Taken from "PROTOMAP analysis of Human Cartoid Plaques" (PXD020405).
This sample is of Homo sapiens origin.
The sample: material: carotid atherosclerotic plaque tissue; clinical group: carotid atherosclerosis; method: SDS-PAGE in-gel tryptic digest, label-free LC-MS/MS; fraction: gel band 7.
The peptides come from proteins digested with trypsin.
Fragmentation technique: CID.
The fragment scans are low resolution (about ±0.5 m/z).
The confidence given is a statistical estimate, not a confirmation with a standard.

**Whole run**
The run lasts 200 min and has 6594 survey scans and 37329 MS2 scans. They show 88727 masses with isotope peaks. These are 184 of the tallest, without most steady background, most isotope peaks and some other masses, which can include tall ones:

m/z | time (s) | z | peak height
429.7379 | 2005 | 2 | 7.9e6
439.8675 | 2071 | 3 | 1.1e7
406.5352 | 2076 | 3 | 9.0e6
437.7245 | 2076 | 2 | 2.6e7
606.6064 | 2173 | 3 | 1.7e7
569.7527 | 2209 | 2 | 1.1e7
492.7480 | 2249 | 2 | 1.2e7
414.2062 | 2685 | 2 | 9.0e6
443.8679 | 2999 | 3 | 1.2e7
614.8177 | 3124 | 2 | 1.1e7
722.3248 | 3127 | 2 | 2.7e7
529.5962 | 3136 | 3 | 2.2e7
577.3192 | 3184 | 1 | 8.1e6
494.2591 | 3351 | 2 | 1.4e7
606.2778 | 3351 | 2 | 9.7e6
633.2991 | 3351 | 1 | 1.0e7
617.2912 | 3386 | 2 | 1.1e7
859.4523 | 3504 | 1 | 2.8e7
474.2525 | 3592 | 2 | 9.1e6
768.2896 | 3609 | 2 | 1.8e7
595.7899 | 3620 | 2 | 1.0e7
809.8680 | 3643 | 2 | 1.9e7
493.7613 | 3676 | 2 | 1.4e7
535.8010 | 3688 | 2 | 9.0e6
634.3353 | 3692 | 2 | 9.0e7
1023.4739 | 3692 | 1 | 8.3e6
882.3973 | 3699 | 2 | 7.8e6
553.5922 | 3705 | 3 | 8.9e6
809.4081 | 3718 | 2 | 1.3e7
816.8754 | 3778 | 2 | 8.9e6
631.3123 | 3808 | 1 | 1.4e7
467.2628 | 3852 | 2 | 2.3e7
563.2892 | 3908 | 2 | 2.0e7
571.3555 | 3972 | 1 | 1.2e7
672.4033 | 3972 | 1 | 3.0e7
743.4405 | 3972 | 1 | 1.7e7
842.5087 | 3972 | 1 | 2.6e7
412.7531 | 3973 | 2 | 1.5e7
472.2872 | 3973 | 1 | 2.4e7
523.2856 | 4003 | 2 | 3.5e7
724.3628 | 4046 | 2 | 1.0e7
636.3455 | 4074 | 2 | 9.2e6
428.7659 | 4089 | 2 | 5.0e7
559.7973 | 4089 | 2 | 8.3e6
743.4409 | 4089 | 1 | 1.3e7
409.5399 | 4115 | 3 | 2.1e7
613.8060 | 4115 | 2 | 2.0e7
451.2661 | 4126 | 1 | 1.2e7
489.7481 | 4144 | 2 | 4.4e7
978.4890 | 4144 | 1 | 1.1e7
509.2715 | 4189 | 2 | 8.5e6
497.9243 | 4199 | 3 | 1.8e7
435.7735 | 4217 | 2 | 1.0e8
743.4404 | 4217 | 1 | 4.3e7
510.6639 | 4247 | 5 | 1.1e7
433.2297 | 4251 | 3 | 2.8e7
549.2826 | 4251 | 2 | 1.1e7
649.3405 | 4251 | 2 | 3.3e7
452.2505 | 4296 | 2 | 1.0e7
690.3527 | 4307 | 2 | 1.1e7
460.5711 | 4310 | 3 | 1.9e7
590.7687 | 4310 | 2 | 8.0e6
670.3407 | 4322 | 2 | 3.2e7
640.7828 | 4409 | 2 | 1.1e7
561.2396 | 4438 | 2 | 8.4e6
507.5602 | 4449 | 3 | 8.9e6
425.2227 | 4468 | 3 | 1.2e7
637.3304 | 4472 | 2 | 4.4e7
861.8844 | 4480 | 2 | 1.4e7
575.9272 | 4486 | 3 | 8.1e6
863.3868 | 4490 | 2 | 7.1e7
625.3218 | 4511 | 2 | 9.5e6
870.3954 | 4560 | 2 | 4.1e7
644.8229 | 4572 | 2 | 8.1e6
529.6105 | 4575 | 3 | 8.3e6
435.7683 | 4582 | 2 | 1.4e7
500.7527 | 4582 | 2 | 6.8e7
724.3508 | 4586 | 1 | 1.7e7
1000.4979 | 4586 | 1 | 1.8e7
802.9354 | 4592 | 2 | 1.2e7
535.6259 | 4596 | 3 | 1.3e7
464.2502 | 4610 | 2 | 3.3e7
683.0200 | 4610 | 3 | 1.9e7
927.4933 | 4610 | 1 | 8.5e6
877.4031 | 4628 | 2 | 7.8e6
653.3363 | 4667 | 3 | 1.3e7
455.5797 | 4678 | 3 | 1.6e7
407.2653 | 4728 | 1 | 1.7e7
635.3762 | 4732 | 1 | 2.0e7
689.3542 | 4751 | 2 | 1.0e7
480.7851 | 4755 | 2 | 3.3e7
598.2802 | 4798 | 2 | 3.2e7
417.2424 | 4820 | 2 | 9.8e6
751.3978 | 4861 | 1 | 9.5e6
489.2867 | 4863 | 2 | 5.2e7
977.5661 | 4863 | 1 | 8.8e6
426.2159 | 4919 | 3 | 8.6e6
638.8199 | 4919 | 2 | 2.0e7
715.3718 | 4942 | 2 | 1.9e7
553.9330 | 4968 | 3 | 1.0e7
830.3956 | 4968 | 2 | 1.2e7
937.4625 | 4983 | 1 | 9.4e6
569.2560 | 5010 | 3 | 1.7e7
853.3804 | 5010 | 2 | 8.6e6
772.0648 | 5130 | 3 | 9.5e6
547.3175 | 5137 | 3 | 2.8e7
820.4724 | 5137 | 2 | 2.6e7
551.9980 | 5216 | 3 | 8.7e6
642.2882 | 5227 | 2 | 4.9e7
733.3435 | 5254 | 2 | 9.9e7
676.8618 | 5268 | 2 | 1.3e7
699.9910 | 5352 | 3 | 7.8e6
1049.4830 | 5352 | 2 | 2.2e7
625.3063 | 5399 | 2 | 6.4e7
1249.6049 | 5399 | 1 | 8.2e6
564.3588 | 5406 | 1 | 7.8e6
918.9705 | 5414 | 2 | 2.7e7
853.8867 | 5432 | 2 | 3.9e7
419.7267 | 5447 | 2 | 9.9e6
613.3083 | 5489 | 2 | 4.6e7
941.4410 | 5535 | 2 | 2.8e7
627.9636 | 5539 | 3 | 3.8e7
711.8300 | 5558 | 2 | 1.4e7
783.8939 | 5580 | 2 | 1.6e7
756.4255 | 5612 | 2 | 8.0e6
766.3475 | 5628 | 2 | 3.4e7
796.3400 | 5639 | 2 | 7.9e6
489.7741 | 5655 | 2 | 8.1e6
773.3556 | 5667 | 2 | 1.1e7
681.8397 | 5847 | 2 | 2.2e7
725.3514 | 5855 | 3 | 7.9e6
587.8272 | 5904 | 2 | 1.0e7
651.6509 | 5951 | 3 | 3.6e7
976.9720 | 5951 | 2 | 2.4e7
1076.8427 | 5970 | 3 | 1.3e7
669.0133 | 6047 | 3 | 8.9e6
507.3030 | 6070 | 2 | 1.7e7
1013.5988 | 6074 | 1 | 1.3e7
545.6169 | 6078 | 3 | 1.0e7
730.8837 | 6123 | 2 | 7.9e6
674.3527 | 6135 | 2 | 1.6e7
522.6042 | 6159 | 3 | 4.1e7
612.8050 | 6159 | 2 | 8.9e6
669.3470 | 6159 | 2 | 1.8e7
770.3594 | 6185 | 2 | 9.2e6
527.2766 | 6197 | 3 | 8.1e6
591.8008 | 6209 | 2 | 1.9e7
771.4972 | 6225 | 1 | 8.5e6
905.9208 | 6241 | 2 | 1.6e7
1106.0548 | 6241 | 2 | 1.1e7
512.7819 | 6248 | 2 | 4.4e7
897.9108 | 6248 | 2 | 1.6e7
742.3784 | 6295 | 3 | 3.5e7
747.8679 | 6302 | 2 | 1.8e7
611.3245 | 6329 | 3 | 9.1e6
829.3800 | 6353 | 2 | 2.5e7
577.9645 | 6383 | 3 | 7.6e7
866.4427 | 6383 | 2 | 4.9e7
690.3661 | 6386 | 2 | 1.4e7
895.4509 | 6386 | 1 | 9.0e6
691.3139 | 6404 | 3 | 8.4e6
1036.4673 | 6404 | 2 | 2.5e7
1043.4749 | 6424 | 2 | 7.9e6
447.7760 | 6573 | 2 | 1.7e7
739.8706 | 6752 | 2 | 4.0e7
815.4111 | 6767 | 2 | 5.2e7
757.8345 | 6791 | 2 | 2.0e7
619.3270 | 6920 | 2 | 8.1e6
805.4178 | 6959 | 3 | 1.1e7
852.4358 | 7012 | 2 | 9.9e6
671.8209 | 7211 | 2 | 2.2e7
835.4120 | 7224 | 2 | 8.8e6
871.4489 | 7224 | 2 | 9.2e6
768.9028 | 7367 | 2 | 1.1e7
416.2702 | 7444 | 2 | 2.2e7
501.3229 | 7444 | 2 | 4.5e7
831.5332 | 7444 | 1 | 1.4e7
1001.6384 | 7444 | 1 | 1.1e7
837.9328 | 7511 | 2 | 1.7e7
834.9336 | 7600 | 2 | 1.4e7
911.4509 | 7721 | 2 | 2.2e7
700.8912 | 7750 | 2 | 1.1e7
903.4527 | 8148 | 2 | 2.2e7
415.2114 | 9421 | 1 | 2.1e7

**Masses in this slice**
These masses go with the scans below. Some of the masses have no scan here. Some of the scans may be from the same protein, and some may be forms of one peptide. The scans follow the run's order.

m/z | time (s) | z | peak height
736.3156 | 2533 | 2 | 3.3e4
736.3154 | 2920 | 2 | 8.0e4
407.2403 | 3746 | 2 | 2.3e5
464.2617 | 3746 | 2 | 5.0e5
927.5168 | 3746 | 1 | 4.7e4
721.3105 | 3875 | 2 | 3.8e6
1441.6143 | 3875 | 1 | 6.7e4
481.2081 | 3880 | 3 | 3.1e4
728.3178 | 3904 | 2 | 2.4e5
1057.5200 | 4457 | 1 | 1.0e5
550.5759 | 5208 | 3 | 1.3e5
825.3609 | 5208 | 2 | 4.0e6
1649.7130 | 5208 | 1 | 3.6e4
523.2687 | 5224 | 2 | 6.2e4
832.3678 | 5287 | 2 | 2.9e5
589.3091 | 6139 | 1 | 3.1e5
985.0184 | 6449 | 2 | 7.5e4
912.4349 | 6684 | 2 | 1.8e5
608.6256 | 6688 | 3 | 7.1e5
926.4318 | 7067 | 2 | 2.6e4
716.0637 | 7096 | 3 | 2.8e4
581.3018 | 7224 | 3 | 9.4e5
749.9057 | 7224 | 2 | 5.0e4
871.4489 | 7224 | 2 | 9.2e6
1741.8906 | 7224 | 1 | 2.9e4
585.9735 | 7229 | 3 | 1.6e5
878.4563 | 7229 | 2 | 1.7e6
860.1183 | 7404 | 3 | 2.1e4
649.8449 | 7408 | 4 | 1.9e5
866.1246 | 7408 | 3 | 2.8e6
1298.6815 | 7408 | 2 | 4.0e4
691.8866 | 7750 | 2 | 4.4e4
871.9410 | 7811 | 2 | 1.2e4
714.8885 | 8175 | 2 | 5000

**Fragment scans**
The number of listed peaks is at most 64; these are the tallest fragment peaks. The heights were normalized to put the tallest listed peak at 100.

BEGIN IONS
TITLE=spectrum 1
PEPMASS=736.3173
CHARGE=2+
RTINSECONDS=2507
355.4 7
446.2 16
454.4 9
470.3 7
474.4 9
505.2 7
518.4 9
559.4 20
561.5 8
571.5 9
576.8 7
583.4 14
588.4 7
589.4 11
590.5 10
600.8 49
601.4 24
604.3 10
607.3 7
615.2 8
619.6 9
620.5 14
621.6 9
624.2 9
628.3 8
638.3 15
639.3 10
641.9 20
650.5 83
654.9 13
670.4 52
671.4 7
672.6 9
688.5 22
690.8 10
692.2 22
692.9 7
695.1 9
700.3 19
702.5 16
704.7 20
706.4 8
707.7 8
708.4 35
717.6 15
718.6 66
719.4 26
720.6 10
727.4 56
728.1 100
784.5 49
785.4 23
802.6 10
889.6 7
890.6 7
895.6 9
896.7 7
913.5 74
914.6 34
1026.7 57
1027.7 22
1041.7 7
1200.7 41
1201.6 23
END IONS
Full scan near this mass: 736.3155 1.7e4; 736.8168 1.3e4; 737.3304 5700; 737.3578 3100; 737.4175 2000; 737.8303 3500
Interpreted peaks: {"y4": 583.4, "y5 +S": 670.4, "y6 +N": 784.5, "y7 +E": 913.5, "y8 +I": 1026.7, "y9 +C[+71.0371]": 1200.7, "y9(2+)": 600.8, "y10(2+) +V": 650.5, "b4": 446.2, "b5 +I": 559.4, "b6 +E": 688.5, "b7 +N": 802.6, "b8 +S": 889.6, "precursor-H2O(2+)": 727.4, "y5 M+1": 671.4, "y7 M+1": 914.6, "y8 M+1": 1027.7, "y9 M+1": 1201.6}
Suggested sequence: TAVC[+71.0371]IENSC[+57.0215]M[+15.9949]EK [high]
Protein: Periostin (POSTN, Q15063)

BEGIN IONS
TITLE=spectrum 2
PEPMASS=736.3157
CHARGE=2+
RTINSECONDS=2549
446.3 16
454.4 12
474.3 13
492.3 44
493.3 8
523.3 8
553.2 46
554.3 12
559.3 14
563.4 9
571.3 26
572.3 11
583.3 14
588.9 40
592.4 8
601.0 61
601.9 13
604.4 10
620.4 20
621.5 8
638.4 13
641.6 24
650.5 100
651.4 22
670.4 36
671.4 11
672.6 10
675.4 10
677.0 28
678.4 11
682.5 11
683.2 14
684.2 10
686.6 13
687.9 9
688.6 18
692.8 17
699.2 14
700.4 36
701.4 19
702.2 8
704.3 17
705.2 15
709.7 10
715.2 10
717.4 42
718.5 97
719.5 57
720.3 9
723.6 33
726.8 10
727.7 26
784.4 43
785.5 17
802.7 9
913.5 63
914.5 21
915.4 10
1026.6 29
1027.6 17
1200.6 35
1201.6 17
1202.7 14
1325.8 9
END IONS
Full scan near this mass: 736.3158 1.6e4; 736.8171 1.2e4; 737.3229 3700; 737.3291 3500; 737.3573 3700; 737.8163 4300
The same precursor as scan 1. Shared peaks include that scan's y4, y5, y6, y7, y8, y9, y9(2+) and y10(2+).
Interpreted peaks: {"y4": 583.3, "y5 +S": 670.4, "y6 +N": 784.4, "y7 +E": 913.5, "y8 +I": 1026.6, "y9 +C[+71.0371]": 1200.6, "y9(2+)": 601.0, "y10(2+) +V": 650.5, "b4": 446.3, "b5 +I": 559.3, "b6 +E": 688.6, "b11": 1325.8, "precursor-H2O(2+)": 727.7, "y5 M+1": 671.4, "y7 M+1": 914.5, "y8 M+1": 1027.6, "y9 M+1": 1201.6}
Suggested sequence: TAVC[+71.0371]IENSC[+57.0215]M[+15.9949]EK [high]
Protein: Periostin (POSTN, Q15063)

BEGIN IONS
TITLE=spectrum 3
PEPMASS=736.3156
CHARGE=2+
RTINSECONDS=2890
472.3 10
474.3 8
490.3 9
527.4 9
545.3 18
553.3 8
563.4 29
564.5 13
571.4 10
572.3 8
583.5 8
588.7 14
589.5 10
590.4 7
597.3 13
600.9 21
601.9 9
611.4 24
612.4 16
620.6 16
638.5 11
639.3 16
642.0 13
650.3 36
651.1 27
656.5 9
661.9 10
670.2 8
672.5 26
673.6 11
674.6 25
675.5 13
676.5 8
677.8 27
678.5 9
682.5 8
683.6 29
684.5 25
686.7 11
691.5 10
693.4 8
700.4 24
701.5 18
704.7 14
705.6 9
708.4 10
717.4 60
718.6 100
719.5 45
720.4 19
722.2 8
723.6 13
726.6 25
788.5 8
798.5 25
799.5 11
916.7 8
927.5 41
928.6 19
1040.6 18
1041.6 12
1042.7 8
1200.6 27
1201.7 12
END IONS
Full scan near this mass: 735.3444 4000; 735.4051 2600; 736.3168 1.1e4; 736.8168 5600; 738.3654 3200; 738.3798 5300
The same precursor as scan 2, but 6 min later. A modification may sit on another residue here, which would move the fragments between the two sites. Shared peaks include scan 2's y9, y9(2+) and y10(2+).
Interpreted peaks: {"y4": 597.3, "y6 +NS": 798.5, "y7 +E": 927.5, "y8 +I": 1040.6, "y9 +C[+57.0215]": 1200.6, "y9(2+)": 600.9, "y10(2+) +V": 650.3, "b5": 545.3, "b6 +E": 674.6, "b7 +N": 788.5, "b5-H2O": 527.4, "b6-H2O": 656.5, "b6 M+1": 675.5, "y6 M+1": 799.5, "y7 M+1": 928.6, "y8 M+1": 1041.6, "y9 M+1": 1201.7}
Suggested sequence: TAVC[+57.0215]IENSC[+71.0371]M[+15.9949]EK [moderate]
Protein: Periostin (POSTN, Q15063), if the peptide is right

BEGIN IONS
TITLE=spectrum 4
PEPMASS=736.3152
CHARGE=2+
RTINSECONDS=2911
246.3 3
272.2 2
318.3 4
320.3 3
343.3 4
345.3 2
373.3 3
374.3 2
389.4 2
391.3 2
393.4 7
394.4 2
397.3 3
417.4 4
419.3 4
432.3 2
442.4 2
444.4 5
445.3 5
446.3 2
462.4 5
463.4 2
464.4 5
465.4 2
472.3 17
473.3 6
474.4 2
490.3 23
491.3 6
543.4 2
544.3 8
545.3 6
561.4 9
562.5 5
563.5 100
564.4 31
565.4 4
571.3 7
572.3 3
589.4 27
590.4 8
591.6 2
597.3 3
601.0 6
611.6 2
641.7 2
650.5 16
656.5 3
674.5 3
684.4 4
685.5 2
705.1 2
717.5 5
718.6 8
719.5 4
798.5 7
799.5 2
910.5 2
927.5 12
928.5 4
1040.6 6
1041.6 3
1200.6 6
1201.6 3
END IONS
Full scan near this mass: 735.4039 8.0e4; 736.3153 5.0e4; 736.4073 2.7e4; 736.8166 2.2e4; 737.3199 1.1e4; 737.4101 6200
Same precursor as scan 2, but 6 min later. A modification may sit on another residue here, which would move the fragments between the two sites. Recurring here: that scan's y9, y9(2+) and y10(2+).
Interpreted peaks: {"y4": 597.3, "y5 +S": 684.4, "y6 +N": 798.5, "y7 +E": 927.5, "y7(2+)": 464.4, "y8 +I": 1040.6, "y9 +C[+57.0215]": 1200.6, "y9(2+)": 601.0, "y10(2+) +V": 650.5, "b4": 432.3, "b6 +IE": 674.5, "y7-NH3": 910.5, "b6-H2O": 656.5, "y5 M+1": 685.5, "y6 M+1": 799.5, "y7 M+1": 928.5, "y8 M+1": 1041.6, "y9 M+1": 1201.6}
Suggested sequence: TAVC[+57.0215]IENSC[+71.0371]M[+15.9949]EK [moderate]
Protein: Periostin (POSTN, Q15063), if the peptide is right

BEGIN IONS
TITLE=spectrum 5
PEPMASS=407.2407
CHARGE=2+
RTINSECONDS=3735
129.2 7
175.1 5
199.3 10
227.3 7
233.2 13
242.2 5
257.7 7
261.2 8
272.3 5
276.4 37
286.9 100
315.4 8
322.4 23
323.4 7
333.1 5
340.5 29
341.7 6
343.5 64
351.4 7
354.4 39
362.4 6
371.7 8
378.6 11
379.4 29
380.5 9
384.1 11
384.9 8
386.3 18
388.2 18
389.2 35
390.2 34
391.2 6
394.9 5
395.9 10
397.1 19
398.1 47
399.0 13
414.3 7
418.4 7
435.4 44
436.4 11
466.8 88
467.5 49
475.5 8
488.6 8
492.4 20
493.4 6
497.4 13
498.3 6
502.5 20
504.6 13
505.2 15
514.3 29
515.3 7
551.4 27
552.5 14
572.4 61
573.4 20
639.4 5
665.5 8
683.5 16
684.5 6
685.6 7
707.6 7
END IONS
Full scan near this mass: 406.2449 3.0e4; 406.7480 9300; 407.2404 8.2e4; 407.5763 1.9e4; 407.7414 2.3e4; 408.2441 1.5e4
Interpreted peaks: {"y1 +R": 175.1, "y2 +F": 322.4, "y3 +I": 435.4, "y4 +H": 572.4, "y4(2+)": 286.9, "y5 +I": 685.6, "y5(2+)": 343.5, "b2 +GA": 129.2, "b3 +I": 242.2, "b5 +HI": 492.4, "b6 +F": 639.4, "y3-NH3": 418.4, "precursor-H2O(2+)": 398.1, "y3 M+1": 436.4, "b5 M+1": 493.4, "y4 M+1": 573.4}
Suggested sequence: GAIHIFR [very high]
Protein: Periostin (POSTN, Q15063)

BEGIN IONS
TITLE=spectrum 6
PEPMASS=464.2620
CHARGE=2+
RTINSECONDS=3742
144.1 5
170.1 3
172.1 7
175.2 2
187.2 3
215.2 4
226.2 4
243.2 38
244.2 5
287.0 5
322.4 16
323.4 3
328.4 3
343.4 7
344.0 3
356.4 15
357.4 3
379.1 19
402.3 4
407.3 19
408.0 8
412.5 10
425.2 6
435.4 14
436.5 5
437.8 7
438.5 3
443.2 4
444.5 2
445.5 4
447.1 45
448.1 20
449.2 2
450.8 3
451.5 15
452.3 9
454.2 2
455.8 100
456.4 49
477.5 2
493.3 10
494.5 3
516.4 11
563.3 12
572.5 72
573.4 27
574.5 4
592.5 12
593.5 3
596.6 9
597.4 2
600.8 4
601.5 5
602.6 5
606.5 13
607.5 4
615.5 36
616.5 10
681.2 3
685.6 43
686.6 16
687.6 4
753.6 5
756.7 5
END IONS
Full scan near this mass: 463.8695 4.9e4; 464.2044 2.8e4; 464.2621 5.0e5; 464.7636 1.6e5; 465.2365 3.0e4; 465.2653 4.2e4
Against scan 5, this peptide measures about 114.04 Da heavier. The two peak together, so the shorter may have broken off the longer in the ion source. The peaks in common include scan 5's y1, y2, y3, y4 and y5. Moved by the same mass: that scan's b2 to 243.2 (b3 here), b3 to 356.4 (b4 here), b5 to 606.5 (b6 here), b6 to 753.6 (b7 here).
Interpreted peaks: {"y1 +R": 175.2, "y2 +F": 322.4, "y3 +I": 435.4, "y4 +H": 572.5, "y5 +I": 685.6, "y6 +A": 756.7, "y6(2+)": 379.1, "y7(2+) +G": 407.3, "b2 +NG": 172.1, "b3 +A": 243.2, "b4 +I": 356.4, "b5 +H": 493.3, "b6 +I": 606.5, "b7 +F": 753.6, "b3-NH3": 226.2, "a2": 144.1, "a3": 215.2, "b4 M+1": 357.4, "y3 M+1": 436.5, "b5 M+1": 494.5, "y4 M+1": 573.4, "b6 M+1": 607.5, "y5 M+1": 686.6}
Suggested sequence: NGAIHIFR [very high]
Protein: Periostin (POSTN, Q15063)

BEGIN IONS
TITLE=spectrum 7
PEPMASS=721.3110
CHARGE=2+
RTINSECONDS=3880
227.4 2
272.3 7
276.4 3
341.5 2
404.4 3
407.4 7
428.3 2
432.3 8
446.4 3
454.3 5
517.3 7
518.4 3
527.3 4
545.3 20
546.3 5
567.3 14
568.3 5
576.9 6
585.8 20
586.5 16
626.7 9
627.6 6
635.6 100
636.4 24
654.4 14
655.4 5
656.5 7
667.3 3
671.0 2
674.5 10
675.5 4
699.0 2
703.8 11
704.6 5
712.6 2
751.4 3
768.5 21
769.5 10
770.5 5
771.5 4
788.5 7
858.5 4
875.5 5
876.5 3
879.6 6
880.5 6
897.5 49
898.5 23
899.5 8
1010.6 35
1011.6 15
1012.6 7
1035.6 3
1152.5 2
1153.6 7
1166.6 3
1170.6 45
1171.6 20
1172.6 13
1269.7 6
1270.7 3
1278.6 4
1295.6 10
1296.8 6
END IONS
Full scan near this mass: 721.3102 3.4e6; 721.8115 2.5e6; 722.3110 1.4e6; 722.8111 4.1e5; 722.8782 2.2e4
Relative to scan 2, the neutral mass is about 30.01 Da lighter. Moved by the same mass, divided by the ion's charge: scan 2's b11 to 1295.6, y9 to 1170.6, y9(2+) to 585.8, y10(2+) to 635.6.
Interpreted peaks: {"y2 +EK": 276.4, "y3 +M": 407.4, "y4 +C[+57.0215]": 567.3, "y5 +S": 654.4, "y6 +N": 768.5, "y7 +E": 897.5, "y8 +I": 1010.6, "y9 +C[+57.0215]": 1170.6, "y9(2+)": 585.8, "y10 +V": 1269.7, "y10(2+)": 635.6, "y11(2+) +A": 671.0, "b3 +TAV": 272.3, "b4 +C[+57.0215]": 432.3, "b5 +I": 545.3, "b6 +E": 674.5, "b7 +N": 788.5, "b8 +S": 875.5, "b9 +C[+57.0215]": 1035.6, "b10 +M": 1166.6, "b11 +E": 1295.6, "y6-NH3": 751.4, "y7-NH3": 880.5, "y9-H2O": 1152.5, "y9-NH3": 1153.6, "b5-H2O": 527.3, "b6-H2O": 656.5, "b8-NH3": 858.5, "b11-NH3": 1278.6, "a4": 404.4, "a5": 517.3, "precursor-H2O(2+)": 712.6, "b5 M+1": 546.3, "y4 M+1": 568.3, "y5 M+1": 655.4, "b6 M+1": 675.5, "y6 M+1": 769.5, "b8 M+1": 876.5, "y7 M+1": 898.5, "y8 M+1": 1011.6, "y9 M+1": 1171.6, "y10 M+1": 1270.7, "b11 M+1": 1296.8}
Suggested sequence: TAVC[+57.0215]IENSC[+57.0215]MEK [very high]
Protein: Periostin (POSTN, Q15063)

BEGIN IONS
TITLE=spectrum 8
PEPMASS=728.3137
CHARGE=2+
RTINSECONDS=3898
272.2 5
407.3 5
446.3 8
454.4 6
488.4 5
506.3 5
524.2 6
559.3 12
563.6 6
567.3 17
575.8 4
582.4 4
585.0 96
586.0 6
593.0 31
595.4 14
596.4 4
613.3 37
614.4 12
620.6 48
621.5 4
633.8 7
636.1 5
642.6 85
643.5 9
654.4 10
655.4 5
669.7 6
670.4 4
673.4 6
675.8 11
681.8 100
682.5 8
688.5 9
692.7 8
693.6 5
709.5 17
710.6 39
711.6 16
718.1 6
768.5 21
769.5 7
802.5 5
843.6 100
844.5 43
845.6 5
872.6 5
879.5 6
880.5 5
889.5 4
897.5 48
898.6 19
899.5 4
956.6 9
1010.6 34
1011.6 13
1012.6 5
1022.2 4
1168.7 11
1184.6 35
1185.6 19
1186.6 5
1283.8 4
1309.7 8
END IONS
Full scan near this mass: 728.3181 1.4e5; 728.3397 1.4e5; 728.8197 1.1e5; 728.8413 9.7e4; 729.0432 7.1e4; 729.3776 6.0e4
Compared with scan 7, the neutral mass is about 14.01 Da heavier. The peaks in common include scan 7's b3, y3, y4, y5, y6, y7 and y8. Moved by the same mass: scan 7's b4 to 446.3, b5 to 559.3, b6 to 688.5, b7 to 802.5, b8 to 889.5.
Interpreted peaks: {"y3 +MEK": 407.3, "y4 +C[+57.0215]": 567.3, "y5 +S": 654.4, "y6 +N": 768.5, "y7 +E": 897.5, "y8 +I": 1010.6, "y9 +C[+71.0371]": 1184.6, "y9(2+)": 593.0, "y10 +V": 1283.8, "y10(2+)": 642.6, "b3 +TAV": 272.2, "b4 +C[+71.0371]": 446.3, "b5 +I": 559.3, "b6 +E": 688.5, "b7 +N": 802.5, "b8 +S": 889.5, "b11 +C[+57.0215]ME": 1309.7, "y7-H2O": 879.5, "b6-H2O": 670.4, "b8-NH3": 872.6, "y5 M+1": 655.4, "y6 M+1": 769.5, "y7 M+1": 898.6, "y8 M+1": 1011.6, "y9 M+1": 1185.6}
Suggested sequence: TAVC[+71.0371]IENSC[+57.0215]MEK [high]
Protein: Periostin (POSTN, Q15063)

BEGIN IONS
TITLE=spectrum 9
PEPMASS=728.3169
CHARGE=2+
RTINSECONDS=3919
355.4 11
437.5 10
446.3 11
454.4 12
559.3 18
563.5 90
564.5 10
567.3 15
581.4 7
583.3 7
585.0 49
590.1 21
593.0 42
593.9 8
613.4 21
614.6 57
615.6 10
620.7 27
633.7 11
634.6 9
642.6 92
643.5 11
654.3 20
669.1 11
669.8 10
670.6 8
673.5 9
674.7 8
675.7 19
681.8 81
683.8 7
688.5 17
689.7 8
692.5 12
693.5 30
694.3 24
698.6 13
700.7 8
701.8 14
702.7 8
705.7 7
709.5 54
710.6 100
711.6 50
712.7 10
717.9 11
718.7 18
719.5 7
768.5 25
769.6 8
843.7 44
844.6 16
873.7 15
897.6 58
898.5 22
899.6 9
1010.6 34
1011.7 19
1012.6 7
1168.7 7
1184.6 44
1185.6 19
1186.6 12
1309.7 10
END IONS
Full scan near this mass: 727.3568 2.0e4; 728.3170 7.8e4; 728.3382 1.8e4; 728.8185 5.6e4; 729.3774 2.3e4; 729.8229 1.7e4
Same precursor as scan 8 and at about the same time. The peaks in common include that scan's y4, y5, y6, y7, y8, y9, y9(2+) and y10(2+).
Interpreted peaks: {"y4": 567.3, "y5 +S": 654.3, "y6 +N": 768.5, "y7 +E": 897.6, "y8 +I": 1010.6, "y9 +C[+71.0371]": 1184.6, "y9(2+)": 593.0, "y10(2+) +V": 642.6, "b4": 446.3, "b5 +I": 559.3, "b6 +E": 688.5, "b11": 1309.7, "y6 M+1": 769.6, "y7 M+1": 898.5, "y8 M+1": 1011.7, "y9 M+1": 1185.6}
Suggested sequence: TAVC[+71.0371]IENSC[+57.0215]MEK [high]
Protein: Periostin (POSTN, Q15063)

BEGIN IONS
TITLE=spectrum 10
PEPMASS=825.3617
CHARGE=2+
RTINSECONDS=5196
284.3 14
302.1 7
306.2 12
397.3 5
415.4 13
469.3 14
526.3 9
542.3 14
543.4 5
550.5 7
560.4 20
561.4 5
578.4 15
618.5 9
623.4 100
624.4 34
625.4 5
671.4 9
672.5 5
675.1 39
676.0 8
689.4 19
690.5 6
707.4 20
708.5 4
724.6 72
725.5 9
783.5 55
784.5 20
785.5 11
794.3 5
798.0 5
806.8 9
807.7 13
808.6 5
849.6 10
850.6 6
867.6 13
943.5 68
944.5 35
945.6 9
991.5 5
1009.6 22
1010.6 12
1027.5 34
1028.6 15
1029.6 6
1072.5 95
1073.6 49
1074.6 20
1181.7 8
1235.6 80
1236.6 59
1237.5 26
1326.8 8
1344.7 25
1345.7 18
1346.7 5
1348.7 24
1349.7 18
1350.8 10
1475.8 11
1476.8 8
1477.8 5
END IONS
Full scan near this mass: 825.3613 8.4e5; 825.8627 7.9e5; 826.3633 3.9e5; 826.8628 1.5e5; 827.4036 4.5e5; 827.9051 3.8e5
Interpreted peaks: {"y2 +MR": 306.2, "y3 +Y": 469.3, "y4 +G": 526.3, "y5 +P": 623.4, "y6 +C[+57.0215]": 783.5, "y7 +C[+57.0215]": 943.5, "y8 +E": 1072.5, "y9 +Y": 1235.6, "y9(2+)": 618.5, "y10 +L": 1348.7, "y10(2+)": 675.1, "y11(2+) +V": 724.6, "b4": 415.4, "b5 +Y": 578.4, "b6 +E": 707.4, "b7 +C[+57.0215]": 867.6, "b8 +C[+57.0215]": 1027.5, "b10 +PG": 1181.7, "b11 +Y": 1344.7, "b12 +M": 1475.8, "b3-H2O": 284.3, "b4-H2O": 397.3, "b5-H2O": 560.4, "b6-H2O": 689.4, "b7-H2O": 849.6, "b8-H2O": 1009.6, "b11-H2O": 1326.8, "a5": 550.5, "y5 M+1": 624.4, "b6 M+1": 708.5, "y6 M+1": 784.5, "b7-H2O M+1": 850.6, "y7 M+1": 944.5, "b8-H2O M+1": 1010.6, "b8 M+1": 1028.6, "y8 M+1": 1073.6, "y9 M+1": 1236.6, "b11 M+1": 1345.7, "y10 M+1": 1349.7, "b12 M+1": 1476.8}
Suggested sequence: TTVLYEC[+57.0215]C[+57.0215]PGYMR [very high]
Protein: Periostin (POSTN, Q15063)

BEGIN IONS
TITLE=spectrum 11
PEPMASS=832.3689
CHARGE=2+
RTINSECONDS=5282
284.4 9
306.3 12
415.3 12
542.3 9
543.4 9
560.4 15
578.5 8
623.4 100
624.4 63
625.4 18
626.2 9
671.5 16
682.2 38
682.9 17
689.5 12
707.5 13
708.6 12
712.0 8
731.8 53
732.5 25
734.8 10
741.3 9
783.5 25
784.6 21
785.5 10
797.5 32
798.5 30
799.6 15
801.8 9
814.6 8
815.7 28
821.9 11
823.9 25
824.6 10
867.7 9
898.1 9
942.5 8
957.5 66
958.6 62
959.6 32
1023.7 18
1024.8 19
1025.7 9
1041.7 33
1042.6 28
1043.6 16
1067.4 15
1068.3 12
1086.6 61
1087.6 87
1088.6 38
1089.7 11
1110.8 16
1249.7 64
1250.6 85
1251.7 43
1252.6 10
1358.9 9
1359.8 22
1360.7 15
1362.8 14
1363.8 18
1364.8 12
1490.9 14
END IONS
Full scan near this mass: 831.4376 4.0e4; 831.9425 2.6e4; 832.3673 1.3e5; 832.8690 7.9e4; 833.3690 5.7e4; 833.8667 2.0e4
Relative to scan 10, the neutral mass is about 14.01 Da heavier. The peaks in common include that scan's b4, b5, b6, b7, y2 and y5. Moved by the same mass: that scan's b8 to 1041.7, y6 to 797.5, y7 to 957.5, y8 to 1086.6, y9 to 1249.7.
Interpreted peaks: {"y2 +MR": 306.3, "y5 +PGY": 623.4, "y6 +C[+71.0371]": 797.5, "y7 +C[+57.0215]": 957.5, "y8 +E": 1086.6, "y9 +Y": 1249.7, "y10 +L": 1362.8, "y10(2+)": 682.2, "b4": 415.3, "b5 +Y": 578.5, "b6 +E": 707.5, "b7 +C[+57.0215]": 867.7, "b8 +C[+71.0371]": 1041.7, "b3-H2O": 284.4, "b5-H2O": 560.4, "b6-H2O": 689.5, "b8 M+1": 1042.6}
Suggested sequence: TTVLYEC[+57.0215]C[+71.0371]PGYMR [high]
Protein: Periostin (POSTN, Q15063)

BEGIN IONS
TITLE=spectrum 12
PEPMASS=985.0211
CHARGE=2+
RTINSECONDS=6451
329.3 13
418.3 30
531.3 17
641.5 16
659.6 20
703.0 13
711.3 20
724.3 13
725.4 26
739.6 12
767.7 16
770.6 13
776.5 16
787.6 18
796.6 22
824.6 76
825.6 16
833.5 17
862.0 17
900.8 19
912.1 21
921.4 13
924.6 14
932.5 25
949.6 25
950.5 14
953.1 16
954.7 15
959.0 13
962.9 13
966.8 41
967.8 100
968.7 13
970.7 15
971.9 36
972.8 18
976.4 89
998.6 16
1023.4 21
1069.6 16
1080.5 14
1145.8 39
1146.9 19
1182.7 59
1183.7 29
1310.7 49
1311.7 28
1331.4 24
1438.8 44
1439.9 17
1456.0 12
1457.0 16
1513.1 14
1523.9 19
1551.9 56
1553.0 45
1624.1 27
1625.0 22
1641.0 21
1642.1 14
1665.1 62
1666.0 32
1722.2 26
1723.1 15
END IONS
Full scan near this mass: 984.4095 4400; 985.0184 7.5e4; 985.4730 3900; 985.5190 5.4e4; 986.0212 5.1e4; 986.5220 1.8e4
Interpreted peaks: {"y4": 418.3, "y5 +I": 531.3, "y6 +Q": 659.6, "y7 +Q": 787.6, "y8 +L": 900.8, "y9 +A": 971.9, "y10 +C[+71.0371]": 1145.8, "y13 +PNV": 1456.0, "y15 +QG": 1641.0, "b3 +GRD": 329.3, "b7": 725.4, "b8 +V": 824.6, "b9 +C[+71.0371]": 998.6, "b10 +A": 1069.6, "b11 +L": 1182.7, "b12 +Q": 1310.7, "b13 +Q": 1438.8, "b14 +I": 1551.9, "b14(2+)": 776.5, "b15 +L": 1665.1, "b17(2+) +GT": 912.1, "y6-H2O": 641.5, "y7-NH3": 770.6, "y9-NH3": 954.7, "a14": 1523.9, "precursor-H2O(2+)": 976.4, "b8 M+1": 825.6, "y9 M+1": 972.8, "y10 M+1": 1146.9, "b11 M+1": 1183.7, "b12 M+1": 1311.7, "b13 M+1": 1439.9, "b14 M+1": 1553.0, "y15 M+1": 1642.1, "b15 M+1": 1666.0}
Suggested sequence: GRDQGPNVC[+71.0371]ALQQILGTK [high]
Protein: Periostin (POSTN, Q15063)

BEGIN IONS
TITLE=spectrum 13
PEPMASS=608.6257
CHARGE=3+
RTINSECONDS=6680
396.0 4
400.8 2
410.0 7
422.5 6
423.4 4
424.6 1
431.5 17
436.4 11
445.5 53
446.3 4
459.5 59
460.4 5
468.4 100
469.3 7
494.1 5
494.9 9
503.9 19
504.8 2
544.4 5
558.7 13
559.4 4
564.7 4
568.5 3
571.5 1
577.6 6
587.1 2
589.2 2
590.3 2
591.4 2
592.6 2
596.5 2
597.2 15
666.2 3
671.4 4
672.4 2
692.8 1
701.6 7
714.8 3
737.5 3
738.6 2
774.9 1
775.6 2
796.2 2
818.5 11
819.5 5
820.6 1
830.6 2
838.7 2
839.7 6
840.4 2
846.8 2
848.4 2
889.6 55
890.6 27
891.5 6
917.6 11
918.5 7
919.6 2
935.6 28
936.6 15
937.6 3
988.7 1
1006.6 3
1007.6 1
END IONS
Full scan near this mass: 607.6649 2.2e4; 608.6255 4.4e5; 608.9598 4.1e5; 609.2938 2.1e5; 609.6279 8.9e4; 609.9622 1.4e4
Interpreted peaks: {"y6": 737.5, "y8 +PT": 935.6, "y8(2+)": 468.4, "y9 +A": 1006.6, "y9(2+)": 503.9, "y10(2+) +F": 577.6, "b6": 671.4, "b7 +F": 818.5, "b8 +A": 889.6, "b8(2+)": 445.5, "b10(2+) +PT": 544.4, "b13(2+) +NEA": 701.6, "y8-H2O": 917.6, "y8-H2O(2+)": 459.5, "y9-H2O(2+)": 494.9, "b8-H2O(2+)": 436.4, "b6 M+1": 672.4, "y6 M+1": 738.6, "b7 M+1": 819.5, "b8 M+1": 890.6, "y8 M+1": 936.6, "y9 M+1": 1007.6}
Suggested sequence: DGHFTLFAPTNEAFEK [very high]
Protein: Periostin (POSTN, Q15063)

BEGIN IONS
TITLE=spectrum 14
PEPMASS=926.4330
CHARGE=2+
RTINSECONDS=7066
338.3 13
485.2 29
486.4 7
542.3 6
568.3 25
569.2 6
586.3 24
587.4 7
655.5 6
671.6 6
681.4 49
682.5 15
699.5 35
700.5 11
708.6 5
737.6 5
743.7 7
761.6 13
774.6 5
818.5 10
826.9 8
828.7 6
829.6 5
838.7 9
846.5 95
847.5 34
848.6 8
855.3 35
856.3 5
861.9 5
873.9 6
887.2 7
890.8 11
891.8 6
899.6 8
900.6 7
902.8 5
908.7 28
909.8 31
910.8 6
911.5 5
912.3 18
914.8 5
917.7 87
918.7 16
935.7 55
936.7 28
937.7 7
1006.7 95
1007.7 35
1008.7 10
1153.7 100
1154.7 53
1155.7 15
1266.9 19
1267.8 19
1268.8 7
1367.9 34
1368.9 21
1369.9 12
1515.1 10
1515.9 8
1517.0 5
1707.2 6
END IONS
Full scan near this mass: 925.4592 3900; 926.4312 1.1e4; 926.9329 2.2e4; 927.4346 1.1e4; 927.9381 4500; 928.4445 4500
Compared with scan 13, this peptide measures about 28.00 Da heavier. The peaks in common include scan 13's y6, y8 and y9. Moved by the same mass: that scan's b6 to 699.5, b7 to 846.5.
Interpreted peaks: {"y6": 737.6, "y7 +T": 838.7, "y8 +P": 935.7, "y9 +A": 1006.7, "y10 +F": 1153.7, "y11 +L": 1266.9, "y12 +T": 1367.9, "y13 +F": 1515.1, "y15(2+) +GH": 855.3, "b3 +[+27.9949]-DGH": 338.3, "b4 +F": 485.2, "b5 +T": 586.3, "b6 +L": 699.5, "b7 +F": 846.5, "b5-H2O": 568.3, "b6-H2O": 681.4, "b7-H2O": 828.7, "b8-H2O": 899.6, "a6": 671.6, "a7": 818.5, "precursor-H2O(2+)": 917.7, "b4 M+1": 486.4, "b5-H2O M+1": 569.2, "b5 M+1": 587.4, "b6-H2O M+1": 682.5, "b6 M+1": 700.5, "b7 M+1": 847.5, "y8 M+1": 936.7, "y9 M+1": 1007.7, "y10 M+1": 1154.7, "y12 M+1": 1368.9, "y13 M+1": 1515.9}
Suggested sequence: [+27.9949]-DGHFTLFAPTNEAFEK [high]
Protein: Periostin (POSTN, Q15063)

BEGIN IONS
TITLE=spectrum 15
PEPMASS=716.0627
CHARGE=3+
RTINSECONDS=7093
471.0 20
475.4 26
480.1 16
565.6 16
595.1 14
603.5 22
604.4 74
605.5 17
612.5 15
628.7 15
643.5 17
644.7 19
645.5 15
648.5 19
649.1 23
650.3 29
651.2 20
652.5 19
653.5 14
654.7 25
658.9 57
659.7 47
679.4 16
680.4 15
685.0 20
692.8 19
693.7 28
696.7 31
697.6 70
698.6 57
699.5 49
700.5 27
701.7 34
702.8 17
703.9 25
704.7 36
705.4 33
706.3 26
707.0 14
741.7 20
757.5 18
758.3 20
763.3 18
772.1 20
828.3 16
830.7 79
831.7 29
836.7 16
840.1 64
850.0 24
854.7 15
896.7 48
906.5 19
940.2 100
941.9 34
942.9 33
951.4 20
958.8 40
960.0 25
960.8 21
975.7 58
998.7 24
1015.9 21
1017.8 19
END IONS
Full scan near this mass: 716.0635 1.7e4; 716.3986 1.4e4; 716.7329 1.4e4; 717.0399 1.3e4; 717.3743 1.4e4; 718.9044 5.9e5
Interpreted peaks: {"y5": 475.4, "y6 +E": 604.4, "y8 +IL": 830.7, "y9 +Q": 958.8, "y11(2+) +NG": 565.6, "b6": 612.5, "b7 +E": 741.7, "b8 +L": 854.7, "b9 +Y": 1017.8, "b11(2+) +NG": 595.1, "b12(2+) +Q": 658.9, "b14(2+) +IL": 772.1, "b15(2+) or b8-H2O": 836.7, "y6 M+1": 605.5, "y8 M+1": 831.7, "y9 M+1": 960.0}
Suggested sequence: VKVGLN[+0.9840]ELYNGQILETIGGK [moderate]; else VKVGLNELYN[+0.9840]GQILETIGGK [very low]
Protein: Periostin (POSTN, Q15063)

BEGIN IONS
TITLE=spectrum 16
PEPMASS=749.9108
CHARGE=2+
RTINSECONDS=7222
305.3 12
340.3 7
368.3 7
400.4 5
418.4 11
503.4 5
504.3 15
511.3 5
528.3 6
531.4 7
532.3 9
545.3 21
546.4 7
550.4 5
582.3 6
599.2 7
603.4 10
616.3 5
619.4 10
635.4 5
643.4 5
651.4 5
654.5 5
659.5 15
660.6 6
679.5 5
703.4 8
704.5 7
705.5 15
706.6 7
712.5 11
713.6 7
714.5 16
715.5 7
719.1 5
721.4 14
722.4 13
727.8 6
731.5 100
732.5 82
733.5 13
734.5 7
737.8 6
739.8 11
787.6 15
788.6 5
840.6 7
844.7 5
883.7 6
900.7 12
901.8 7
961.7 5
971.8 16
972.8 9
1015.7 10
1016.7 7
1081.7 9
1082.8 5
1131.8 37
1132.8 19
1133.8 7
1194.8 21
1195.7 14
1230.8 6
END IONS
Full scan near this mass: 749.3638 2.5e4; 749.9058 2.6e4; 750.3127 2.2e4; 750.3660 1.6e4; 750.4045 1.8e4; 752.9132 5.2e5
Compared with scan 12, this peptide measures about 470.22 Da lighter. Recurring here: that scan's y4, y5, y6, y7, y8 and y9. Moved by the same mass: that scan's b9 to 528.3 (b5 here), b11 to 712.5 (b7 here), b12 to 840.6 (b8 here), b14 to 1081.7 (b10 here), b15 to 1194.8 (b11 here).
Interpreted peaks: {"y3 +GTK": 305.3, "y4 +L": 418.4, "y5 +I": 531.4, "y6 +Q": 659.5, "y7 +Q": 787.6, "y8 +L": 900.7, "y9 +A": 971.8, "y10 +C[+57.0215]": 1131.8, "y11 +V": 1230.8, "b4": 368.3, "b5 +C[+57.0215]": 528.3, "b7 +AL": 712.5, "b8 +Q": 840.6, "b10 +QI": 1081.7, "b11 +L": 1194.8, "y4-H2O": 400.4, "y8-NH3": 883.7, "b5-NH3": 511.3, "b6-NH3": 582.3, "a4": 340.3, "y6 M+1": 660.6, "y7 M+1": 788.6, "y8 M+1": 901.8, "y9 M+1": 972.8, "b10 M+1": 1082.8, "y10 M+1": 1132.8, "b11 M+1": 1195.7}
Suggested sequence: GPNVC[+57.0215]ALQQILGTK [very high]
Protein: Periostin (POSTN, Q15063)

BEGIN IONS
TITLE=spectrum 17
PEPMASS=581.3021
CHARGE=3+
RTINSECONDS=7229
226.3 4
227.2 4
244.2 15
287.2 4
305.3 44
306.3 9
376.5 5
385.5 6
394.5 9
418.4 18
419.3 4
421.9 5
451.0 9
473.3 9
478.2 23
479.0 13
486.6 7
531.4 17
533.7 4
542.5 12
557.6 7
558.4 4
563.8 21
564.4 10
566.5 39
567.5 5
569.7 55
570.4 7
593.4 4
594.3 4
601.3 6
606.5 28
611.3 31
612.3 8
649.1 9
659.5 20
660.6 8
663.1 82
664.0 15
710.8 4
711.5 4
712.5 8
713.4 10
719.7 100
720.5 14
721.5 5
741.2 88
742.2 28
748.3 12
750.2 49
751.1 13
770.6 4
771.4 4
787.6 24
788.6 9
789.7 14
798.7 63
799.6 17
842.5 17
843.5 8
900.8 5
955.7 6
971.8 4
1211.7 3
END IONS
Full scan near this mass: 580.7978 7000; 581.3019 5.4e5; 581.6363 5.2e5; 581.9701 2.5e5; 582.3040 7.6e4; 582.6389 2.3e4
Relative to scan 16, the neutral mass is about 243.08 Da heavier. The two peak together, so the shorter may have broken off the longer in the ion source. Shared peaks include scan 16's y3, y4, y5, y6, y7, y8 and y9. Moved by the same mass: scan 16's b4 to 611.3 (b6 here).
Interpreted peaks: {"y3 +GTK": 305.3, "y4 +L": 418.4, "y5 +I": 531.4, "y6 +Q": 659.5, "y7 +Q": 787.6, "y7(2+)": 394.5, "y8 +L": 900.8, "y8(2+)": 451.0, "y9 +A": 971.8, "y9(2+)": 486.6, "y10(2+) +C[+57.0215]": 566.5, "y14(2+)": 750.2, "b2 +DQ": 244.2, "b6": 611.3, "b8 +C[+57.0215]A": 842.5, "b8(2+)": 421.9, "b10(2+) +LQ": 542.5, "b11 +Q": 1211.7, "b11(2+)": 606.5, "b12(2+) +I": 663.1, "b13(2+) +L": 719.7, "b14(2+) +G": 748.3, "b15(2+) +T": 798.7, "y3-H2O": 287.2, "y7-NH3": 770.6, "y10-H2O(2+)": 557.6, "y13-H2O(2+)": 712.5, "y14-H2O(2+)": 741.2, "b2-H2O": 226.3, "b2-NH3": 227.2, "b6-H2O": 593.4, "b6-NH3": 594.3, "b15-H2O(2+)": 789.7, "y4 M+1": 419.3, "b6 M+1": 612.3, "y6 M+1": 660.6, "y7 M+1": 788.6, "b8 M+1": 843.5}
Suggested sequence: DQGPNVC[+57.0215]ALQQILGTK [very high]
Protein: Periostin (POSTN, Q15063)

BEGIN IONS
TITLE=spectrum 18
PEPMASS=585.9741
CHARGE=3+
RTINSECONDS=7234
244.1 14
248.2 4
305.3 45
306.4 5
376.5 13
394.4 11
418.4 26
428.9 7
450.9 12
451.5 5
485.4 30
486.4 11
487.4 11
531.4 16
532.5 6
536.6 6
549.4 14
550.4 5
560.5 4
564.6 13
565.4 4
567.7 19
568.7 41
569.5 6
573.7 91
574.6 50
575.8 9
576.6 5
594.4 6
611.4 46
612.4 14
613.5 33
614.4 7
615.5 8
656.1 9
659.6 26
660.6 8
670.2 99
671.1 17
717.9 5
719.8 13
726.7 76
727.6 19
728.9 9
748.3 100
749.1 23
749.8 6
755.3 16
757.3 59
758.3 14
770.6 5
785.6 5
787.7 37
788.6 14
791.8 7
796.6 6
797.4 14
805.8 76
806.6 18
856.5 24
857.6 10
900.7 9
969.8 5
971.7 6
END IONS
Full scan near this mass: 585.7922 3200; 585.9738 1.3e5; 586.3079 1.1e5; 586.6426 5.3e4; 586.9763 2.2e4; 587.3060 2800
Against scan 17, the neutral mass is about 14.02 Da heavier. The peaks in common include scan 17's y4, y5, y6, y7, y7(2+), y8, y8(2+) and y9. Shifted by that mass, divided by the ion's charge: that scan's b8 to 856.5, b8(2+) to 428.9, b10(2+) to 549.4, b11(2+) to 613.5, b12(2+) to 670.2.
Interpreted peaks: {"y2 +TK": 248.2, "y3 +G": 305.3, "y4 +L": 418.4, "y5 +I": 531.4, "y6 +Q": 659.6, "y7 +Q": 787.7, "y7(2+)": 394.4, "y8 +L": 900.7, "y8(2+)": 450.9, "y9 +A": 971.7, "y10(2+) +C[+71.0371]": 573.7, "y13(2+) +PNV": 728.9, "y14(2+) +G": 757.3, "b2 +DQ": 244.1, "b6": 611.4, "b7 +C[+71.0371]": 785.6, "b8 +A": 856.5, "b8(2+)": 428.9, "b9(2+) +L": 485.4, "b10(2+) +Q": 549.4, "b11(2+) +Q": 613.5, "b12(2+) +I": 670.2, "b13(2+) +L": 726.7, "b14(2+) +G": 755.3, "b15(2+) +T": 805.8, "y7-NH3": 770.6, "y10-H2O(2+)": 564.6, "b6-NH3": 594.4, "b15-H2O(2+)": 796.6, "y5 M+1": 532.5, "b6 M+1": 612.4, "y6 M+1": 660.6, "y7 M+1": 788.6, "b8 M+1": 857.6}
Suggested sequence: DQGPNVC[+71.0371]ALQQILGTK [high]
Protein: Periostin (POSTN, Q15063)

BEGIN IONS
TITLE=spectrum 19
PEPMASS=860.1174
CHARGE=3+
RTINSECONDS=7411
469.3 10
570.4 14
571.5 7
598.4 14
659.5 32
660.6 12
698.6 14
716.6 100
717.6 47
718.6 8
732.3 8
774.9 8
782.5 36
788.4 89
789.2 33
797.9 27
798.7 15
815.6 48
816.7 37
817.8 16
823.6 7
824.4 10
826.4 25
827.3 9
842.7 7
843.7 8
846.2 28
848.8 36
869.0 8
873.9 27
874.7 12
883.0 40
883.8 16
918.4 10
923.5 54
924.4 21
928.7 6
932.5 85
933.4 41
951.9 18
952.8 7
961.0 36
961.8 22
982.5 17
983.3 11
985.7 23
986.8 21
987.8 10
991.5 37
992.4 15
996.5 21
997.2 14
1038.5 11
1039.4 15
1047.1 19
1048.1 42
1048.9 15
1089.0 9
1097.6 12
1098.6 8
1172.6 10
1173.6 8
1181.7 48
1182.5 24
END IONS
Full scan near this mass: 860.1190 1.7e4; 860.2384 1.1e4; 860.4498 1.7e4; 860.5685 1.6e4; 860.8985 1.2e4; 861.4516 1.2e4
Interpreted peaks: {"y6": 659.5, "y7 +G": 716.6, "y8 +V": 815.6, "y9 +I": 928.7, "y10 +G": 985.7, "y19(2+)": 991.5, "y20(2+) +L": 1048.1, "b6": 598.4, "b15(2+)": 797.9, "b16(2+) +G": 826.4, "b18(2+) +IV": 932.5, "b19(2+) +G": 961.0, "y6 M+1": 660.6, "y7 M+1": 717.6}
Suggested sequence: GC[+57.0215]PAVLPIDHVYGTLGIVGATTT[-18.0106]QR [very low]; else GC[+57.0215]PAVLPIDHVYGTLGIVGATT[-18.0106]TQR [very low]; else GC[+57.0215]PAVLPIDHVYGTLGIVGAT[-18.0106]TTQR [very low]
Protein: Periostin (POSTN, Q15063), if the peptide is right

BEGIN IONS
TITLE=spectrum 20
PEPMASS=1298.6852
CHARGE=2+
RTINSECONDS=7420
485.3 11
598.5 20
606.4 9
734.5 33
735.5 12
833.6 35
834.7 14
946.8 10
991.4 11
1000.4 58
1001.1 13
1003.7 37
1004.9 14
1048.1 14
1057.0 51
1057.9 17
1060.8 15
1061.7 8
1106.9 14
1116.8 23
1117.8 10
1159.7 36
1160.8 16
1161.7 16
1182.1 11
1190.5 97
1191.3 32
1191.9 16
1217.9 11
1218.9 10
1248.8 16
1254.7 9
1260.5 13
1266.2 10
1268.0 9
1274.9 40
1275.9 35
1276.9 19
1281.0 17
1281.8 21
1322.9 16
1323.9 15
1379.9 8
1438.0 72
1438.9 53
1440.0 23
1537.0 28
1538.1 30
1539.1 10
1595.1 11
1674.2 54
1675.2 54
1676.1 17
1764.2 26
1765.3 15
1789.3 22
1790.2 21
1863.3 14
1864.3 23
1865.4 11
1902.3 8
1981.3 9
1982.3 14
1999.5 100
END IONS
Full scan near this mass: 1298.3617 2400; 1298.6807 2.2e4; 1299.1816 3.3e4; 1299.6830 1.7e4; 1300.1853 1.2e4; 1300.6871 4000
Interpreted peaks: {"y5": 606.4, "y7 +GA": 734.5, "y8 +V": 833.6, "y9 +I": 946.8, "y10 +G": 1003.7, "y11 +L": 1116.8, "y12 +T": 1217.9, "y13 +G": 1274.9, "y14 +Y": 1438.0, "y15 +V": 1537.0, "y16 +H": 1674.2, "y19 +PID": 1999.5, "y19(2+)": 1000.4, "y20(2+) +L": 1057.0, "y23(2+) +PAV": 1190.5, "b5": 485.3, "b6 +L": 598.5, "b10": 1060.8, "b11 +V": 1159.7, "b12 +Y": 1322.9, "b13 +G": 1379.9, "b17": 1764.2, "b18 +V": 1863.3, "y19-H2O": 1981.3, "y19-NH3": 1982.3, "y7 M+1": 735.5, "y8 M+1": 834.7, "y10 M+1": 1004.9, "b10 M+1": 1061.7, "y11 M+1": 1117.8, "b11 M+1": 1160.8, "y12 M+1": 1218.9, "y13 M+1": 1275.9, "b12 M+1": 1323.9, "y14 M+1": 1438.9, "y15 M+1": 1538.1, "y16 M+1": 1675.2, "b17 M+1": 1765.3}
Suggested sequence: GC[+57.0215]PAVLPIDHVYGTLGIVGATTTQR [very high]
Protein: Periostin (POSTN, Q15063)

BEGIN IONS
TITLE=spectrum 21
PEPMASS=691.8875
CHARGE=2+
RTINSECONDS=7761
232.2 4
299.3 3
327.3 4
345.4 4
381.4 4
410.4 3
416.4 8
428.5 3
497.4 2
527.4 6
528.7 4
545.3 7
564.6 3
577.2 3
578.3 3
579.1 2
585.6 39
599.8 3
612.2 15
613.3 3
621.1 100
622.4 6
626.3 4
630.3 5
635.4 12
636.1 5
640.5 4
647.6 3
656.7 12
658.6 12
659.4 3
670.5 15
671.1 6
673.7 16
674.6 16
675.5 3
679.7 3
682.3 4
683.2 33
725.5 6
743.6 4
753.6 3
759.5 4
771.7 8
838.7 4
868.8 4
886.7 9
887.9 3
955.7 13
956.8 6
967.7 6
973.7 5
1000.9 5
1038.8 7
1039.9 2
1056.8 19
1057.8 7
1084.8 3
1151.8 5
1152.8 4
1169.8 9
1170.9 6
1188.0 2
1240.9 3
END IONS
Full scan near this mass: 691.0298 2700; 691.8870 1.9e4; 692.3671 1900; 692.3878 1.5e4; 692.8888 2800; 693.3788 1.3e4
Interpreted peaks: {"y2 +GR": 232.2, "y3 +L": 345.4, "y4 +A": 416.4, "y5 +E[-18.0106]": 527.4, "y6 +L": 640.5, "y7 +I": 753.6, "y8 +D": 868.8, "y9 +S": 955.7, "y10 +T": 1056.8, "y11 +I": 1169.8, "y11(2+)": 585.6, "y12 +A": 1240.9, "y12(2+)": 621.1, "y13(2+) +A": 656.7, "b4": 327.3, "b5 +T": 428.5, "b8 +SDI": 743.6, "b10 +LE[-18.0106]": 967.7, "y12-H2O(2+)": 612.2, "b5-H2O": 410.4, "b6-H2O": 497.4, "b8-H2O": 725.5, "a4": 299.3, "precursor-H2O(2+)": 683.2, "y9 M+1": 956.8, "y10 M+1": 1057.8, "y11 M+1": 1170.9}
Suggested sequence: AAAITSDILE[-18.0106]ALGR [low]; else AAAITS[-18.0106]DILEALGR [very low]; else AAAITSD[-18.0106]ILEALGR [very low]
Protein: Periostin (POSTN, Q15063), if the peptide is right

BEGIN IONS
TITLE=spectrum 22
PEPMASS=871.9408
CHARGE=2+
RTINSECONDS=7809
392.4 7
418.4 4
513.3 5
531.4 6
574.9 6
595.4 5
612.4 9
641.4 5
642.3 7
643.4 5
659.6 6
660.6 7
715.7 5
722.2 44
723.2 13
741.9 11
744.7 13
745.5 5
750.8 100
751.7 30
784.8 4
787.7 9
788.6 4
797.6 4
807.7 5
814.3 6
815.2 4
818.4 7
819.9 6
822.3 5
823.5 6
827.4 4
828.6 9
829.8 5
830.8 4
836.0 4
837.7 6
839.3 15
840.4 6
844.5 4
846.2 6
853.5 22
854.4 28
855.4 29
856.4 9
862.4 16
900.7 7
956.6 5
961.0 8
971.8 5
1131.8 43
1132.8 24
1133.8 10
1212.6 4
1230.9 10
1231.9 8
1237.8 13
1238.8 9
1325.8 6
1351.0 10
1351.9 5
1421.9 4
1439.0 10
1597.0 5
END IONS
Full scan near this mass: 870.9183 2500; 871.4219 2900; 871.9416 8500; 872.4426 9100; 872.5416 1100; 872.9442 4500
Against scan 17, this peptide measures about 0.98 Da heavier. Recurring here: that scan's y4, y5, y6, y7, y8 and y9.
Interpreted peaks: {"y4": 418.4, "y5 +I": 531.4, "y6 +Q": 659.6, "y7 +Q": 787.7, "y8 +L": 900.7, "y9 +A": 971.8, "y10 +C[+57.0215]": 1131.8, "y11 +V": 1230.9, "y13(2+) +PN[+0.9840]": 722.2, "y14(2+) +G": 750.8, "b5": 513.3, "b6 +V": 612.4, "b9 +C[+57.0215]AL": 956.6, "b11 +QQ": 1212.6, "b12 +I": 1325.8, "b13 +L": 1439.0, "b15 +GT": 1597.0, "y6-H2O": 641.4, "b6-NH3": 595.4, "b13-NH3": 1421.9, "y7 M+1": 788.6, "y10 M+1": 1132.8, "y11 M+1": 1231.9}
Suggested sequence: DQGPN[+0.9840]VC[+57.0215]ALQQILGTK [high]
Protein: Periostin (POSTN, Q15063)

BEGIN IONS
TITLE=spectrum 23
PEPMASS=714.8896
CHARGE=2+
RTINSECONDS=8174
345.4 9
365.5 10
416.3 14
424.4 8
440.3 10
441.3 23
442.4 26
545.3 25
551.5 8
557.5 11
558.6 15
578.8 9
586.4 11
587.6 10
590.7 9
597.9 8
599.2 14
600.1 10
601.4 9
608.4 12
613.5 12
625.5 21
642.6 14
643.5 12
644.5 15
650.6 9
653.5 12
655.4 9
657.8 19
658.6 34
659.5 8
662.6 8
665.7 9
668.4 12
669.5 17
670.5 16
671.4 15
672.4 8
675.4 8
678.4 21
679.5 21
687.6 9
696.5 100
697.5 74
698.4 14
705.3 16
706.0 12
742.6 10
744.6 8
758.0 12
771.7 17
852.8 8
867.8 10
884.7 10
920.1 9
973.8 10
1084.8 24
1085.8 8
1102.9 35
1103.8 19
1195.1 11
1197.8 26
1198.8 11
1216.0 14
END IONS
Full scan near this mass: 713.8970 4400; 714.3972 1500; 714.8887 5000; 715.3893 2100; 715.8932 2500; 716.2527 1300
Interpreted peaks: {"y3 +LGR": 345.4, "y4 +A": 416.3, "y5 +E": 545.3, "y9": 973.8, "y10 +T[+27.9949]": 1102.9, "y11 +I": 1216.0, "b9": 884.7, "b11 +EA": 1084.8, "b12 +L": 1197.8, "y6 or b7": 658.6, "y7 or b8": 771.7, "y10 M+1": 1103.8, "b12 M+1": 1198.8}
Suggested sequence: AAAIT[+27.9949]SDILEALGR [low]; else AAAITS[+27.9949]DILEALGR [very low]
Protein: Periostin (POSTN, Q15063)

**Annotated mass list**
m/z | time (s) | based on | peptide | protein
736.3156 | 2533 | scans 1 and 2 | TAVC[+71.0371]IENSC[+57.0215]M[+15.9949]EK | POSTN
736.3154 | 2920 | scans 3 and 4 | TAVC[+57.0215]IENSC[+71.0371]M[+15.9949]EK (uncertain) | POSTN, if the peptide is right
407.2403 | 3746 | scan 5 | GAIHIFR | POSTN
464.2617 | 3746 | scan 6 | NGAIHIFR | POSTN
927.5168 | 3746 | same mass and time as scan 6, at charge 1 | NGAIHIFR | POSTN
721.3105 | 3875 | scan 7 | TAVC[+57.0215]IENSC[+57.0215]MEK | POSTN
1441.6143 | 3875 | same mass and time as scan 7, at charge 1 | TAVC[+57.0215]IENSC[+57.0215]MEK | POSTN
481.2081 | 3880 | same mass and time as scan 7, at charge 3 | TAVC[+57.0215]IENSC[+57.0215]MEK | POSTN
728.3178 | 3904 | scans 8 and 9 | TAVC[+71.0371]IENSC[+57.0215]MEK | POSTN
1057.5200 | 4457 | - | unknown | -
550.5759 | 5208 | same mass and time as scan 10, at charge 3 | TTVLYEC[+57.0215]C[+57.0215]PGYMR | POSTN
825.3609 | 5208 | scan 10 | TTVLYEC[+57.0215]C[+57.0215]PGYMR | POSTN
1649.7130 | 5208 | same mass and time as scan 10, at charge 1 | TTVLYEC[+57.0215]C[+57.0215]PGYMR | POSTN
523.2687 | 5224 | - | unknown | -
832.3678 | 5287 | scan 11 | TTVLYEC[+57.0215]C[+71.0371]PGYMR | POSTN
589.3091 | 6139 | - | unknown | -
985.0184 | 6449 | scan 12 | GRDQGPNVC[+71.0371]ALQQILGTK | POSTN
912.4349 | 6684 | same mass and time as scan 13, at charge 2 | DGHFTLFAPTNEAFEK | POSTN
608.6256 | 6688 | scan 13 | DGHFTLFAPTNEAFEK | POSTN
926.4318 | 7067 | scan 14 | [+27.9949]-DGHFTLFAPTNEAFEK | POSTN
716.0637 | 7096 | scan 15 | VKVGLN[+0.9840]ELYNGQILETIGGK (site uncertain) | POSTN
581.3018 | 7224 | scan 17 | DQGPNVC[+57.0215]ALQQILGTK | POSTN
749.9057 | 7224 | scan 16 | GPNVC[+57.0215]ALQQILGTK | POSTN
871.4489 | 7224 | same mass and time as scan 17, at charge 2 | DQGPNVC[+57.0215]ALQQILGTK | POSTN
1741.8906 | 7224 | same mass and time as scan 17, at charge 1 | DQGPNVC[+57.0215]ALQQILGTK | POSTN
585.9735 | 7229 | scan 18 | DQGPNVC[+71.0371]ALQQILGTK | POSTN
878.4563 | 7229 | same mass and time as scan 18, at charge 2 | DQGPNVC[+71.0371]ALQQILGTK | POSTN
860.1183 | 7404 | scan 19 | GC[+57.0215]PAVLPIDHVYGTLGIVGATTT[-18.0106]QR (only a guess) | POSTN, if the peptide is right
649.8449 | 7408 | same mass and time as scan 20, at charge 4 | GC[+57.0215]PAVLPIDHVYGTLGIVGATTTQR | POSTN
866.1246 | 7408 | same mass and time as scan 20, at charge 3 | GC[+57.0215]PAVLPIDHVYGTLGIVGATTTQR | POSTN
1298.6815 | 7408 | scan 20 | GC[+57.0215]PAVLPIDHVYGTLGIVGATTTQR | POSTN
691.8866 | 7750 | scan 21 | AAAITSDILE[-18.0106]ALGR (only a guess) | POSTN, if the peptide is right
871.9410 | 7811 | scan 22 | DQGPN[+0.9840]VC[+57.0215]ALQQILGTK | POSTN
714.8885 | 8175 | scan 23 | AAAIT[+27.9949]SDILEALGR (site uncertain) | POSTN

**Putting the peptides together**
- Scans 1, 2, 5, 6, 7, 8, 9, 10, 11, 12, 13, 14, 15, 16, 17, 18, 20, 22 and 23: 11 peptides of Periostin (POSTN, Q15063). These scans cover residues 36-53, 73-85, 91-115, 252-281, 436-455, 464-475 and 482-489 of its 836 residues. Scans 3, 4, 19 and 21 may belong here too.